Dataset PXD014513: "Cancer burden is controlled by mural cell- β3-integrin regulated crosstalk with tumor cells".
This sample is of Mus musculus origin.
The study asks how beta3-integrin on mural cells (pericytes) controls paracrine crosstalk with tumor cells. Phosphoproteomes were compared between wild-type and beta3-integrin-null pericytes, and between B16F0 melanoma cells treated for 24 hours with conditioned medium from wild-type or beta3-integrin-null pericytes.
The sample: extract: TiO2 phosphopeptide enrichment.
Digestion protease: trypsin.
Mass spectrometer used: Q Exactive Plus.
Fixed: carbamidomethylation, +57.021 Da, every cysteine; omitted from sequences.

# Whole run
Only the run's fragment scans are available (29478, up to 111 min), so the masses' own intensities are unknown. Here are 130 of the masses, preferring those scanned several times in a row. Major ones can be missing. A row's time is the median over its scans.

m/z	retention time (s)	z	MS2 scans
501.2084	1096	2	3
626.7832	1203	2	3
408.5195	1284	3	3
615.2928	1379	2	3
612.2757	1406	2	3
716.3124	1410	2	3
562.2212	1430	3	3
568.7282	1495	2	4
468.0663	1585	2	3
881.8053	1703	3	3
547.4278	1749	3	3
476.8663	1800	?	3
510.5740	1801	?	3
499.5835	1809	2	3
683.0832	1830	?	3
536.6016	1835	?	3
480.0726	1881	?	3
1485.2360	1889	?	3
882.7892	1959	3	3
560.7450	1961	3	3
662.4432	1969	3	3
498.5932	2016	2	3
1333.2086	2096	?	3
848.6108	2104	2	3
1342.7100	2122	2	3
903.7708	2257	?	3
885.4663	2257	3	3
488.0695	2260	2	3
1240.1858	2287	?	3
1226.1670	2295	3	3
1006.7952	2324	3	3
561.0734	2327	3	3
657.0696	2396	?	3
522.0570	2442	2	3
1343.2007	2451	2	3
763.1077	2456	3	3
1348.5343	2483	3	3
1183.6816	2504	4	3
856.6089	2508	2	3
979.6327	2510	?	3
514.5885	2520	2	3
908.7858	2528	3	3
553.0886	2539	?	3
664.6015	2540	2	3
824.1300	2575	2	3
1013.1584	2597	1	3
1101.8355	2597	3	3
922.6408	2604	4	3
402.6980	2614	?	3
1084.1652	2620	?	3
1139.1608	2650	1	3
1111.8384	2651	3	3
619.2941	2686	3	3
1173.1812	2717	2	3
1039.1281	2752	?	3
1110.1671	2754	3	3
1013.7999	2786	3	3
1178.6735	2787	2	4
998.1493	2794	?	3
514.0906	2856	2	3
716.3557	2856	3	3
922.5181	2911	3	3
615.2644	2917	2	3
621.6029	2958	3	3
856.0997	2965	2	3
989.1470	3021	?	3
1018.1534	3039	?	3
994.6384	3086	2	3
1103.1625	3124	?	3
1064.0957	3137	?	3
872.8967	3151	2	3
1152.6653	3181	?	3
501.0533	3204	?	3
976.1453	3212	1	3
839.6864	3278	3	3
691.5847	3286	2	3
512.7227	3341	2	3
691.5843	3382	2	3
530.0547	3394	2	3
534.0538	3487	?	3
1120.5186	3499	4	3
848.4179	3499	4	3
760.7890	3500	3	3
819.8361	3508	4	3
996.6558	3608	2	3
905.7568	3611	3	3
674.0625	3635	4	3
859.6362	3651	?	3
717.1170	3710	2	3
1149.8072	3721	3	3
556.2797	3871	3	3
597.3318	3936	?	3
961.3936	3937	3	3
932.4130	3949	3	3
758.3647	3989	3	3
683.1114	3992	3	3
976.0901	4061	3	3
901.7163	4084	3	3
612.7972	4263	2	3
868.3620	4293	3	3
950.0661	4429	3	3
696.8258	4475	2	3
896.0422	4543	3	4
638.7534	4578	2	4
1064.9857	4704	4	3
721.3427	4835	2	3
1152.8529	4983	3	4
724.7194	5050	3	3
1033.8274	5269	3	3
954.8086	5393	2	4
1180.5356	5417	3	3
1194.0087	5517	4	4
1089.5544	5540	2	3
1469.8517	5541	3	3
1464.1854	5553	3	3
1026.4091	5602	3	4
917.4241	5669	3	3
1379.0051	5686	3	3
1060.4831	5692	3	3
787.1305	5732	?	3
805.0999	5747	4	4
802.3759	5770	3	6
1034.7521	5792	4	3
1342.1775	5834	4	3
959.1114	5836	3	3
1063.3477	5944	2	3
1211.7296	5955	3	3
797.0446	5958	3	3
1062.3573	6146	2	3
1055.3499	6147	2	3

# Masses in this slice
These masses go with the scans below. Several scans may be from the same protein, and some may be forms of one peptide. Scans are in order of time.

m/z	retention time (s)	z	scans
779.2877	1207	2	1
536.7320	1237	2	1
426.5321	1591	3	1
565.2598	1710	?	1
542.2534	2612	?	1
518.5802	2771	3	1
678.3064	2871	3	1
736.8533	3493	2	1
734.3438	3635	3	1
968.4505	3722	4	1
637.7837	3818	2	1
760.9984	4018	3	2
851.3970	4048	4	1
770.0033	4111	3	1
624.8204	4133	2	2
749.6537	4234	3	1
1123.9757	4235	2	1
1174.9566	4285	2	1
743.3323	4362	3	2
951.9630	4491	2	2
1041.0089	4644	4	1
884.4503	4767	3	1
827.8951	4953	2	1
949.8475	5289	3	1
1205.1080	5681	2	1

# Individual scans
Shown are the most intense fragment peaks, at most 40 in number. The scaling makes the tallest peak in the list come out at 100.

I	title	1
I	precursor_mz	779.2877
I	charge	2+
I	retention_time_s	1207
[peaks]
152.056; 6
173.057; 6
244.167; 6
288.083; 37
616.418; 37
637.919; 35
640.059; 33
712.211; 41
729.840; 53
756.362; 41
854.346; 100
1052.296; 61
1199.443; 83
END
Explained peaks: 244.167 [y2], 854.346 [y8], 173.057 [b2], 288.083 [b3], 756.362 [y8-H3PO4]
Best hit: GDDASEEGQNGSS(ph)PK
Assignment confidence: 0.65
Other candidates: GDDASEEGQNGS(ph)SPK, 0.25

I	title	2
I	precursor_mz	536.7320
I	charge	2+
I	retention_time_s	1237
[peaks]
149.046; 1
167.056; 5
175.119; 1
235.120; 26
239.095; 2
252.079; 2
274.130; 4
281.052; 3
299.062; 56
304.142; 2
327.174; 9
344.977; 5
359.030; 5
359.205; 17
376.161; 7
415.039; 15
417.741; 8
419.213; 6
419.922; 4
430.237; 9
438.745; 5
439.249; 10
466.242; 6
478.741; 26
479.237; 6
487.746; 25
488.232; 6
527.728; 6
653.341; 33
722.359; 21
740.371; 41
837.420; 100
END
Explained peaks: 175.119 [y1], 359.205 [y3], 376.161 [y6 2+], 235.120 [b2], 653.341 [y6-H3PO4], 327.174 [y6-H3PO4 2+], 740.371 [y7-H3PO4], 837.420 [y8-H3PO4], 419.213 [y8-H3PO4 2+], 304.142 [b3-H2O], 487.746 [prec-H3PO4 2+], 527.728 [prec-H2O 2+]
Best hit: HPSPQS(ph)PSR
Assignment confidence: 0.98
Other candidates: n/a

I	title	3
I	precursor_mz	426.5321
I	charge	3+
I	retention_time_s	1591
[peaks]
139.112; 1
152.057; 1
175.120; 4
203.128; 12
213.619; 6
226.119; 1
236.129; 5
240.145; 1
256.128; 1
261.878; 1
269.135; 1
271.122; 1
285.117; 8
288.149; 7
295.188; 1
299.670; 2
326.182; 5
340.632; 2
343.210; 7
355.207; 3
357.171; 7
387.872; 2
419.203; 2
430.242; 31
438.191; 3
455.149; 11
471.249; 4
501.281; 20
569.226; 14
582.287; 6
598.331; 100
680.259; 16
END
Explained peaks: 175.120 [y1], 343.210 [y3], 430.242 [y4], 501.281 [y5], 598.331 [y6], 299.670 [y6 2+], 288.149 [b2], 455.149 [b3], 680.259 [b5], 340.632 [b5 2+], 326.182 [y3-NH3], 271.122 [b2-NH3], 357.171 [b3-H3PO4], 582.287 [b5-H3PO4], 419.203 [b8-H3PO4 2+], 226.119 [PQ internal], 256.128 [PAS internal]
Best hit: MRS(ph)PQPASPAR
Assignment confidence: 0.99
Other candidates: n/a

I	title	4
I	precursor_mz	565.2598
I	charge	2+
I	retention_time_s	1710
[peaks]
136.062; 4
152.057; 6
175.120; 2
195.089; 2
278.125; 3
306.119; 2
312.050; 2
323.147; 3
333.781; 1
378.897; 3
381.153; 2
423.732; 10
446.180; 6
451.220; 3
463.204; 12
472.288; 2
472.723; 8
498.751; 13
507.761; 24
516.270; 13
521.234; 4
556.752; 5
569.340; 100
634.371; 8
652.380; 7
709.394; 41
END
Explained peaks: 175.120 [y1], 472.288 [y4], 569.340 [y5], 472.723 [y8 2+], 323.147 [b3], 652.380 [y6-H3PO4], 709.394 [y7-H3PO4], 423.732 [y8-H3PO4 2+], 521.234 [y9-NH3 2+], 306.119 [b3-NH3], 463.204 [b5-H3PO4], 516.270 [prec-H3PO4 2+], 556.752 [prec-NH3 2+], 195.089 [HG internal]
Best hit: ANHGT(ph)PPLSR
Assignment confidence: 0.99
Other candidates: n/a

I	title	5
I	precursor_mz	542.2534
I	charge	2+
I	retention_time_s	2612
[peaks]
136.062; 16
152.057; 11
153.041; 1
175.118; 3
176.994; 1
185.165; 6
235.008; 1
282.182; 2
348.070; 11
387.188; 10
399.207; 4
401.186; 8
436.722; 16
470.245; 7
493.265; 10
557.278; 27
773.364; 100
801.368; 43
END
Explained peaks: 175.118 [y1], 399.207 [y3], 470.245 [y4], 557.278 [y5], 773.364 [y7-H3PO4], 387.188 [y7-H3PO4 2+], 436.722 [y8-H3PO4 2+], 282.182 [b3-H3PO4], 185.165 [a2], 493.265 [prec-H3PO4 2+]
Best hit: LVS(ph)FSASHR
Assignment confidence: 0.99
Other candidates: n/a

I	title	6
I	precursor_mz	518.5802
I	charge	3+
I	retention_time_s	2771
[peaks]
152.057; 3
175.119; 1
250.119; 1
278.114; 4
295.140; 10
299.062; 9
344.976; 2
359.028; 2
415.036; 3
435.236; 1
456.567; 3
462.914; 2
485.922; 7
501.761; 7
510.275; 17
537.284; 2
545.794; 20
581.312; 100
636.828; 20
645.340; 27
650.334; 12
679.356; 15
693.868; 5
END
Explained peaks: 175.119 [y1], 435.236 [y3], 679.356 [y5], 510.275 [y8 2+], 545.794 [y9 2+], 581.312 [y10 2+], 645.340 [y11 2+], 693.868 [y12 2+], 462.914 [y12 3+], 501.761 [y8-NH3 2+], 537.284 [y9-NH3 2+], 636.828 [y11-NH3 2+], 295.140 [b3-H3PO4], 485.922 [prec-H3PO4 3+]
Best hit: S(ph)PQAAPSRPFPYR
Assignment confidence: 0.99
Other candidates: n/a

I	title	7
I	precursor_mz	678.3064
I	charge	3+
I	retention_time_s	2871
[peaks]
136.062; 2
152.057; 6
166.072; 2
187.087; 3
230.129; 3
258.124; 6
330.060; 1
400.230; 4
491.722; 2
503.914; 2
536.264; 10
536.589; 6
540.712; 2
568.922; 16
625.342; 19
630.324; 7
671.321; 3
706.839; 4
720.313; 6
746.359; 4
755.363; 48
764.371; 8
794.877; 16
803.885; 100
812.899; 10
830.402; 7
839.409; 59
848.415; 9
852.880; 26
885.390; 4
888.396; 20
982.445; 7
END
Explained peaks: 400.230 [y3], 625.342 [y5], 720.313 [y12 2+], 852.880 [y15 2+], 568.922 [y15 3+], 888.396 [y16 2+], 258.124 [b2], 671.321 [y12-H3PO4 2+], 706.839 [y13-H3PO4 2+], 755.363 [y14-H3PO4 2+], 803.885 [y15-H3PO4 2+], 839.409 [y16-H3PO4 2+], 230.129 [a2]
Best hit: AWAPPASSMADRS(ph)PQPQR
Assignment confidence: 0.65
Other candidates: AWAPPAS(ph)SMADRSPQPQR, 0.15; AWAPPASS(ph)MADRSPQPQR, 0.10

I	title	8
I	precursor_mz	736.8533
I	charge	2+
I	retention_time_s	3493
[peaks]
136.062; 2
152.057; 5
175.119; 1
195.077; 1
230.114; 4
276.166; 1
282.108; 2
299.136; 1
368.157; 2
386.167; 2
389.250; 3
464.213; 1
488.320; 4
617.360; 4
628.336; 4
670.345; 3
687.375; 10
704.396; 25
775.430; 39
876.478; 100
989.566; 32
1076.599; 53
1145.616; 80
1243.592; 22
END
Explained peaks: 175.119 [y1], 276.166 [y2], 389.250 [y3], 488.320 [y4], 617.360 [y5], 704.396 [y6], 775.430 [y7], 876.478 [y8], 989.566 [y9], 1076.599 [y10], 1243.592 [y11], 230.114 [b2], 687.375 [y6-NH3], 1145.616 [y11-H3PO4], 299.136 [b3-H3PO4], 386.167 [b4-H3PO4]
Best hit: TQS(ph)SLTASEVLTR
Assignment confidence: 0.90
Other candidates: TQSS(ph)LTASEVLTR, 0.10

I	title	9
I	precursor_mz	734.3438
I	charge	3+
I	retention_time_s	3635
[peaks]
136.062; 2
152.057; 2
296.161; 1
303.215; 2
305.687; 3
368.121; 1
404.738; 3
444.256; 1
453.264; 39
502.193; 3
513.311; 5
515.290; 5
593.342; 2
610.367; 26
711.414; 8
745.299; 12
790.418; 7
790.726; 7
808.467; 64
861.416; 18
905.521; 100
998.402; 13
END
Explained peaks: 513.311 [y4], 610.367 [y5], 305.687 [y5 2+], 711.414 [y6], 808.467 [y7], 404.738 [y7 2+], 905.521 [y8], 453.264 [y8 2+], 368.121 [b3], 593.342 [y5-NH3], 444.256 [y8-H2O 2+], 296.161 [PPT internal]
Best hit: SLS(ph)PSPDSSTAADPPTPPQLR
Assignment confidence: 0.50
Other candidates: S(ph)LSPSPDSSTAADPPTPPQLR, 0.30; SLSPS(ph)PDSSTAADPPTPPQLR, 0.05; something unlisted, 0.15

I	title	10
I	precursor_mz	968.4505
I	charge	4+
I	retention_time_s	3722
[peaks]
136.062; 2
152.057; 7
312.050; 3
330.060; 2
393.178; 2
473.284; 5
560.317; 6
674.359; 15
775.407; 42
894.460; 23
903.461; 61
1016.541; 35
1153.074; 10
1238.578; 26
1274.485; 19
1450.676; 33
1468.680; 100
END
Explained peaks: 473.284 [y5], 560.317 [y6], 674.359 [y7], 775.407 [y8], 903.461 [y9], 1016.541 [y10], 1468.680 [b13], 1153.074 [y22-H3PO4 2+], 1450.676 [b13-H2O]
Best hit: ETPSCPKPVQDTQPPES(ph)PVENSEQLLQTNSGAVAR
Assignment confidence: 0.50
Other candidates: ETPSCPKPVQDTQPPESPVENS(ph)EQLLQTNSGAVAR, 0.10; something unlisted, 0.40

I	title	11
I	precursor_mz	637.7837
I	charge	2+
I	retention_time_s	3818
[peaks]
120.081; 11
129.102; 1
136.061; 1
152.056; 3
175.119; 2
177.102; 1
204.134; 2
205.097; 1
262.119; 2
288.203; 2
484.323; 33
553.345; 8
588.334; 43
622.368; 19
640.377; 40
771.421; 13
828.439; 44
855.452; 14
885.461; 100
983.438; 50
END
Explained peaks: 175.119 [y1], 288.203 [y2], 484.323 [y4], 983.438 [y9], 553.345 [y5-H3PO4], 640.377 [y6-H3PO4], 771.421 [y7-H3PO4], 828.439 [y8-H3PO4], 885.461 [y9-H3PO4], 177.102 [GF-CO internal], 205.097 [GF internal], 262.119 [GFG internal], 120.081 [imm(F)]
Best hit: SGFGGMSS(ph)PVIR
Assignment confidence: 0.95
Other candidates: n/a

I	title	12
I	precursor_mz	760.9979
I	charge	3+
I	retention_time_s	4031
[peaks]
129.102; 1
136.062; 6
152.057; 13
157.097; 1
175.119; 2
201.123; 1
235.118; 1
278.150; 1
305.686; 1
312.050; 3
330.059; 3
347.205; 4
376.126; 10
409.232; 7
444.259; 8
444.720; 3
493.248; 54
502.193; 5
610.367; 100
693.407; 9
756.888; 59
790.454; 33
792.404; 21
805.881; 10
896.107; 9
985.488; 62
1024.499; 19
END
Explained peaks: 175.119 [y1], 610.367 [y5], 305.686 [y5 2+], 444.720 [y7 2+], 985.488 [y8], 493.248 [y8 2+], 201.123 [b2], 693.407 [y6-H3PO4], 347.205 [y6-H3PO4 2+], 790.454 [y7-H3PO4], 444.259 [y8-H3PO4 2+], 376.126 [PPT(ph) internal]
Best hit: SLS(ph)PSPDSSTAADPPT(ph)PPQLR
Assignment confidence: 0.45
Other candidates: SLSPS(ph)PDSSTAADPPT(ph)PPQLR, 0.30; something unlisted, 0.25

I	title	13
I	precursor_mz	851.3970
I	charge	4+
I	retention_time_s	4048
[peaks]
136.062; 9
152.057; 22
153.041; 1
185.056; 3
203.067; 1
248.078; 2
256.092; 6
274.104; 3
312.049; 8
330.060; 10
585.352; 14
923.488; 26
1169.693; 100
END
Explained peaks: 1169.693 [y12], 585.352 [y12 2+], 203.067 [b2], 274.104 [b3], 185.056 [b2-H2O], 256.092 [b3-H2O]
Best hit: DSAYFSDNDS(ph)EPDKKPEEVPGTSANALVLVK
Assignment confidence: 0.25
Other candidates: DSAYFS(ph)DNDSEPDKKPEEVPGTSANALVLVK, 0.20; DSAY(ph)FSDNDSEPDKKPEEVPGTSANALVLVK, 0.10; something unlisted, 0.45

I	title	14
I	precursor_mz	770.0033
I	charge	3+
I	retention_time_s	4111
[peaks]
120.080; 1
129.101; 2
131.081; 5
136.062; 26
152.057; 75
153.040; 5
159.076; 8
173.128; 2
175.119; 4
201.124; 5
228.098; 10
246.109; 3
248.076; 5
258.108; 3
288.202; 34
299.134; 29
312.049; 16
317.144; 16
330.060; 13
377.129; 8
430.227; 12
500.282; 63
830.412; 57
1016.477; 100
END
Explained peaks: 175.119 [y1], 288.202 [y2], 500.282 [y4], 159.076 [b2], 246.109 [b3], 317.144 [b4], 430.227 [b5], 830.412 [y7-H3PO4], 1016.477 [y9-H3PO4], 228.098 [b3-H2O], 299.134 [b4-H2O], 131.081 [a2], 173.128 [IS-CO internal], 201.124 [IS internal], 377.129 [SSDS internal], 120.080 [imm(F)]
Best hit: SASAISSDSISTSADNFS(ph)PDLR
Assignment confidence: 0.90
Other candidates: n/a

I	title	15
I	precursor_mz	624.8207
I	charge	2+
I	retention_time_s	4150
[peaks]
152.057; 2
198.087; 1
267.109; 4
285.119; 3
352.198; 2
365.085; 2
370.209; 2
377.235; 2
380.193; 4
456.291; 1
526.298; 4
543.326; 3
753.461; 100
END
Explained peaks: 456.291 [y4], 543.326 [y5], 753.461 [y7], 377.235 [y7 2+], 526.298 [y5-NH3], 198.087 [b3-H3PO4], 285.119 [b4-H3PO4], 365.085 [b4-H2O]
Best hit: S(ph)AGSIPLSPLAR
Assignment confidence: 0.70
Other candidates: SAGS(ph)IPLSPLAR, 0.20

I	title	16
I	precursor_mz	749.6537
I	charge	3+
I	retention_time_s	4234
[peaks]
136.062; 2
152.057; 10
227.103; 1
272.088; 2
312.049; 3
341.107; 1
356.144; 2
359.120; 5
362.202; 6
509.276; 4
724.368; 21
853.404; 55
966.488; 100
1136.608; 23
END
Explained peaks: 362.202 [y3], 509.276 [y4], 724.368 [y6], 853.404 [y7], 966.488 [y8], 1136.608 [y10], 272.088 [b3-H2O], 359.120 [b4-H3PO4], 227.103 [PE internal], 356.144 [PEE internal]
Best hit: SDSS(ph)PEENGQAVLENTFSQK
Assignment confidence: 0.50
Other candidates: S(ph)DSSPEENGQAVLENTFSQK, 0.20; SDS(ph)SPEENGQAVLENTFSQK, 0.20

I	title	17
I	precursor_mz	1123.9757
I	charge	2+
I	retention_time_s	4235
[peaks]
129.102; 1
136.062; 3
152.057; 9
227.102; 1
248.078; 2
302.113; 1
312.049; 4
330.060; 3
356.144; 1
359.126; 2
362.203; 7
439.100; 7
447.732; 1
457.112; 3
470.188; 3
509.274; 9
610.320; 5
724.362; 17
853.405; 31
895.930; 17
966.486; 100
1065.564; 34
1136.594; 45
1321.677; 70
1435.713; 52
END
Explained peaks: 362.203 [y3], 509.274 [y4], 610.320 [y5], 724.362 [y6], 853.405 [y7], 966.486 [y8], 1065.564 [y9], 1136.594 [y10], 1321.677 [y12], 1435.713 [y13], 895.930 [y16 2+], 129.102 [y1-H2O], 227.102 [PE internal], 356.144 [PEE internal], 470.188 [PEEN internal]
Best hit: SDSS(ph)PEENGQAVLENTFSQK
Assignment confidence: 0.80
Other candidates: SDS(ph)SPEENGQAVLENTFSQK, 0.15

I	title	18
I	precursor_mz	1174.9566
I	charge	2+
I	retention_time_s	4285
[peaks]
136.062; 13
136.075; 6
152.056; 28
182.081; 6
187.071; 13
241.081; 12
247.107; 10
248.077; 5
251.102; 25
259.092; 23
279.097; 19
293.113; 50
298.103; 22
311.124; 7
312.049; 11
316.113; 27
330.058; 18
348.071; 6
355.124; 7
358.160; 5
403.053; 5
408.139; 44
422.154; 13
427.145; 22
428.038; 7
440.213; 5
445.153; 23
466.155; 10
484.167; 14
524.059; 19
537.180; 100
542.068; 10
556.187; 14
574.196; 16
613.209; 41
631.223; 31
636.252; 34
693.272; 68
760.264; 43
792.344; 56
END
Explained peaks: 182.081 [y1], 311.124 [y2], 279.097 [b2], 408.139 [b3], 537.180 [b4], 636.252 [b5], 693.272 [b6], 792.344 [b7], 293.113 [y2-H2O], 422.154 [y3-H2O], 251.102 [a2], 187.071 [EG internal], 241.081 [EE-H2O internal], 259.092 [EE internal], 298.103 [EGE-H2O internal], 316.113 [EGE internal], 358.160 [EEV internal], 445.153 [EGEE internal], 136.075 [imm(Y)]
Best hit: DYEEVGVDSVEGEGEEEGEEY
Assignment confidence: 0.90
Other candidates: n/a

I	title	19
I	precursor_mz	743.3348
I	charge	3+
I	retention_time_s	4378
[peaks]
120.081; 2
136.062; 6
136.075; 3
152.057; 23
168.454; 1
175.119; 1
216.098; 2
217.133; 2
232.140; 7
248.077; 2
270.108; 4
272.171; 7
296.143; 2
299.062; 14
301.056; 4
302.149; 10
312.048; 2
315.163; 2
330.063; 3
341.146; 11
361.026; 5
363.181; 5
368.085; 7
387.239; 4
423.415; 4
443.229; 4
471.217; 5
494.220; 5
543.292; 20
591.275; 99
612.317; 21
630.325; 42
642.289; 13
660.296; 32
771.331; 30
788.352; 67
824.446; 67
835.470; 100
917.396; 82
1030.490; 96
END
Explained peaks: 175.119 [y1], 232.140 [y2], 363.181 [y3], 494.220 [y4], 591.275 [y5], 296.143 [y5 2+], 302.149 [b3], 543.292 [b5], 630.325 [b6], 660.296 [y6-H3PO4], 788.352 [y7-H3PO4], 917.396 [y8-H3PO4], 1030.490 [y9-H3PO4], 612.317 [b6-H2O], 217.133 [a2], 216.098 [QS internal], 471.217 [PGTSQ internal], 120.081 [imm(F)]
Best hit: PFGIQSPGTSQIEQS(ph)PMMGR
Assignment confidence: 0.98
Other candidates: n/a

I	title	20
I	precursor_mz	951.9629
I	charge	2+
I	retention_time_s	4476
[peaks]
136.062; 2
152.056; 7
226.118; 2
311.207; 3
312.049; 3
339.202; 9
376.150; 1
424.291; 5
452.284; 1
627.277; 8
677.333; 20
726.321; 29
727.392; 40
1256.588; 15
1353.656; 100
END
Explained peaks: 727.392 [y6], 726.321 [y12 2+], 339.202 [b4], 452.284 [b5], 1256.588 [y11-H3PO4], 1353.656 [y12-H3PO4], 677.333 [y12-H3PO4 2+], 311.207 [a4], 424.291 [a5], 226.118 [PGA internal]
Best hit: LPGALPPYAES(ph)PPCVVR
Assignment confidence: 0.90
Other candidates: n/a

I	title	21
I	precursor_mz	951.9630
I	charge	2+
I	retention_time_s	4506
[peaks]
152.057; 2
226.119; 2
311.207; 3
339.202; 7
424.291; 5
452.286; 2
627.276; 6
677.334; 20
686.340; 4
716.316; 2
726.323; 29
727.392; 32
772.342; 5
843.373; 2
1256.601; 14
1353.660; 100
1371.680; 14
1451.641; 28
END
Same precursor as scan 20. Recurring here: scan 20's b4, b5, y6 and y12 2+.
Explained peaks: 727.392 [y6], 1451.641 [y12], 726.323 [y12 2+], 339.202 [b4], 452.286 [b5], 1256.601 [y11-H3PO4], 1353.660 [y12-H3PO4], 677.334 [y12-H3PO4 2+], 311.207 [a4], 424.291 [a5], 226.119 [PGA internal]
Best hit: LPGALPPYAES(ph)PPCVVR
Assignment confidence: 0.90
Other candidates: n/a

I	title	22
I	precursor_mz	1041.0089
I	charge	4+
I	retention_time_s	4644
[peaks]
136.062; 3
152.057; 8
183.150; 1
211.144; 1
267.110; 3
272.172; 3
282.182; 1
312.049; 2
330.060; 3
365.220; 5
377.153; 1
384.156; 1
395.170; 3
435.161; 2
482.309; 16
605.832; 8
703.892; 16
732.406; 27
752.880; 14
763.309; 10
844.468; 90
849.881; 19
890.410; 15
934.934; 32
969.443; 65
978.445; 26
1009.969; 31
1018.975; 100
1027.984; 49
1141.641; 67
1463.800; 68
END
Explained peaks: 272.172 [y2], 482.309 [y4], 844.468 [y7], 1141.641 [y10], 752.880 [y13 2+], 267.110 [b2], 395.170 [b3], 849.881 [b16 2+], 934.934 [b18 2+], 978.445 [b19 2+], 1027.984 [b20 2+], 605.832 [y11-H3PO4 2+], 703.892 [y13-H3PO4 2+], 1463.800 [y14-H3PO4], 732.406 [y14-H3PO4 2+], 377.153 [b3-H2O], 763.309 [b6-H2O], 890.410 [b17-H2O 2+], 969.443 [b19-H2O 2+], 1018.975 [b20-H2O 2+], 183.150 [PI-CO internal], 211.144 [PI internal], 282.182 [PIA internal]
Best hit: EHQEQEPELGGAHAANVASVPIATYGPVS(ph)PTVSFQPLPR
Assignment confidence: 0.90
Other candidates: n/a

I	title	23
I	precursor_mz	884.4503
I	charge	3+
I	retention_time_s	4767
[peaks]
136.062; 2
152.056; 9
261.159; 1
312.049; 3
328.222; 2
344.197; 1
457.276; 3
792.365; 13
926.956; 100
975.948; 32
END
Explained peaks: 792.365 [y7], 975.948 [y19 2+], 261.159 [b2], 926.956 [y19-H3PO4 2+], 344.197 [b3-H2O], 457.276 [b4-H2O], 328.222 [ITL internal]
Best hit: FITLLLPGGAQTAVRPGS(ph)PSTSNMR
Assignment confidence: 0.55
Other candidates: something unlisted, 0.45

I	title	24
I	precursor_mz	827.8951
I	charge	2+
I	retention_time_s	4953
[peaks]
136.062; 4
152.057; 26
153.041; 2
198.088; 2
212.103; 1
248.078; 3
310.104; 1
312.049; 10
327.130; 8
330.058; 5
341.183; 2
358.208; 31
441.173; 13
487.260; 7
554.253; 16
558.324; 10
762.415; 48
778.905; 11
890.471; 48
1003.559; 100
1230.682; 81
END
Explained peaks: 358.208 [y3], 558.324 [y5], 762.415 [y7], 890.471 [y8], 1003.559 [y9], 1230.682 [y11], 341.183 [y3-NH3], 198.088 [b2-H3PO4], 327.130 [b3-H3PO4], 441.173 [b4-H3PO4], 554.253 [b5-H3PO4], 778.905 [prec-H3PO4 2+], 212.103 [PN internal]
Best hit: S(ph)QENILQGFSLPNK
Assignment confidence: 0.99
Other candidates: n/a

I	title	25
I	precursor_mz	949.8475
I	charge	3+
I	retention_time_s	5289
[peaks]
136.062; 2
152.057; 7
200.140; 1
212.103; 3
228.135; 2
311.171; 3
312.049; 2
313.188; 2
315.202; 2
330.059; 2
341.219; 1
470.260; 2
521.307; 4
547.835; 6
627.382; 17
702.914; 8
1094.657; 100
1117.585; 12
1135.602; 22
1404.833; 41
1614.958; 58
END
Explained peaks: 315.202 [y3], 627.382 [y6], 1094.657 [y11], 547.835 [y11 2+], 1404.833 [y14], 702.914 [y14 2+], 1614.958 [y16], 228.135 [b2], 341.219 [b3], 470.260 [b4], 1135.602 [b11-H3PO4], 200.140 [a2], 212.103 [PN internal], 311.171 [PNV internal], 313.188 [PSK internal], 521.307 [PLPNV internal]
Best hit: NLLEIS(ph)GPETVPLPNVPSVALPSKPAK
Assignment confidence: 0.75
Other candidates: NLLEISGPET(ph)VPLPNVPSVALPSKPAK, 0.15

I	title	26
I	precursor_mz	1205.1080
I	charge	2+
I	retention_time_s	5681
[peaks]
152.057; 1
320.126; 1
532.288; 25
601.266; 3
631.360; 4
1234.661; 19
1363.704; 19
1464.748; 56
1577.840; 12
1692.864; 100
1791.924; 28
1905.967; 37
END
Explained peaks: 532.288 [y4], 631.360 [y5], 1234.661 [y10], 1363.704 [y11], 1464.748 [y12], 1577.840 [y13], 1692.864 [y14], 1791.924 [y15], 1905.967 [y16], 320.126 [b3], 601.266 [b6-NH3]
Best hit: FDGALNVDLTEFQTNLVPYPR
Assignment confidence: 0.99
Other candidates: n/a

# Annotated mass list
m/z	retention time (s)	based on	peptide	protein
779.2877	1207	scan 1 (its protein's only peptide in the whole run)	GDDASEEGQNGSS(ph)PK (site uncertain)	Add1 (rests on one peptide)
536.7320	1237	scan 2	HPSPQS(ph)PSR	Synpo
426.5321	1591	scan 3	MRS(ph)PQPASPAR	Synpo
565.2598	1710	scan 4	ANHGT(ph)PPLSR	Synpo
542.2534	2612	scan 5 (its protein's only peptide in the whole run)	LVS(ph)FSASHR	Pts (rests on one peptide)
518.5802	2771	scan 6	S(ph)PQAAPSRPFPYR	Synpo
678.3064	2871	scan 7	AWAPPASSMADRS(ph)PQPQR (site uncertain)	Synpo
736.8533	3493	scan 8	TQS(ph)SLTASEVLTR (site uncertain)	Luzp1
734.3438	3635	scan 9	SLS(ph)PSPDSSTAADPPTPPQLR (site uncertain)	Plekha5
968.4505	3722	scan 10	ETPSCPKPVQDTQPPES(ph)PVENSEQLLQTNSGAVAR (only a guess)	Mavs, if the peptide is right
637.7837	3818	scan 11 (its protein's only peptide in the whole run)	SGFGGMSS(ph)PVIR	Nup107 (rests on one peptide)
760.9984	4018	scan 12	SLS(ph)PSPDSSTAADPPT(ph)PPQLR (only a guess)	Plekha5, if the peptide is right
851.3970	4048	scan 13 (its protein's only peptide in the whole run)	DSAYFSDNDS(ph)EPDKKPEEVPGTSANALVLVK (only a guess)	Lmtk2, if the peptide is right (rests on one peptide)
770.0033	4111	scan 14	SASAISSDSISTSADNFS(ph)PDLR	Mtmr2
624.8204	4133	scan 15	S(ph)AGSIPLSPLAR (site uncertain)	Mast4
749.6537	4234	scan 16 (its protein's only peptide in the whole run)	SDSS(ph)PEENGQAVLENTFSQK (site uncertain)	Golgb1 (rests on one peptide)
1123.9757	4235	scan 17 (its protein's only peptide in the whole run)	SDSS(ph)PEENGQAVLENTFSQK (site uncertain)	Golgb1 (rests on one peptide)
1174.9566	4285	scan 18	DYEEVGVDSVEGEGEEEGEEY	Tuba1b (or a close relative)
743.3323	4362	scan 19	PFGIQSPGTSQIEQS(ph)PMMGR	Synpo
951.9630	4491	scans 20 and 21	LPGALPPYAES(ph)PPCVVR	gag-pol
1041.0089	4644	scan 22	EHQEQEPELGGAHAANVASVPIATYGPVS(ph)PTVSFQPLPR	Mavs
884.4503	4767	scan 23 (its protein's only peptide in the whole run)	FITLLLPGGAQTAVRPGS(ph)PSTSNMR (uncertain)	Trrap, if the peptide is right (rests on one peptide)
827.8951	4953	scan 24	S(ph)QENILQGFSLPNK	Luzp1
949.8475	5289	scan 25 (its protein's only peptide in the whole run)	NLLEIS(ph)GPETVPLPNVPSVALPSKPAK (site uncertain)	Chmp4b (rests on one peptide)
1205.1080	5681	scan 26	FDGALNVDLTEFQTNLVPYPR	Tuba1b (or a close relative)

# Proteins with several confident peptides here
- Scans 2, 3, 4, 6, 7 and 19: 6 peptides of Synaptopodin (Synpo, E9Q3E2). These scans cover residues 65-74, 225-233, 474-493, 500-517, 1000-1010 and 1037-1049 of its 1100 residues.
- Scans 8 and 24: 2 peptides of Leucine zipper protein 1 (Luzp1, Q8R4U7). These scans cover residues 612-625 and 986-998 of its 1068 residues.
- Scans 18 and 26: 2 peptides of Tubulin alpha-1B chain (Tuba1b, P05213). These scans cover residues 244-264 and 431-451 of its 451 residues. Each could also come from a close relative.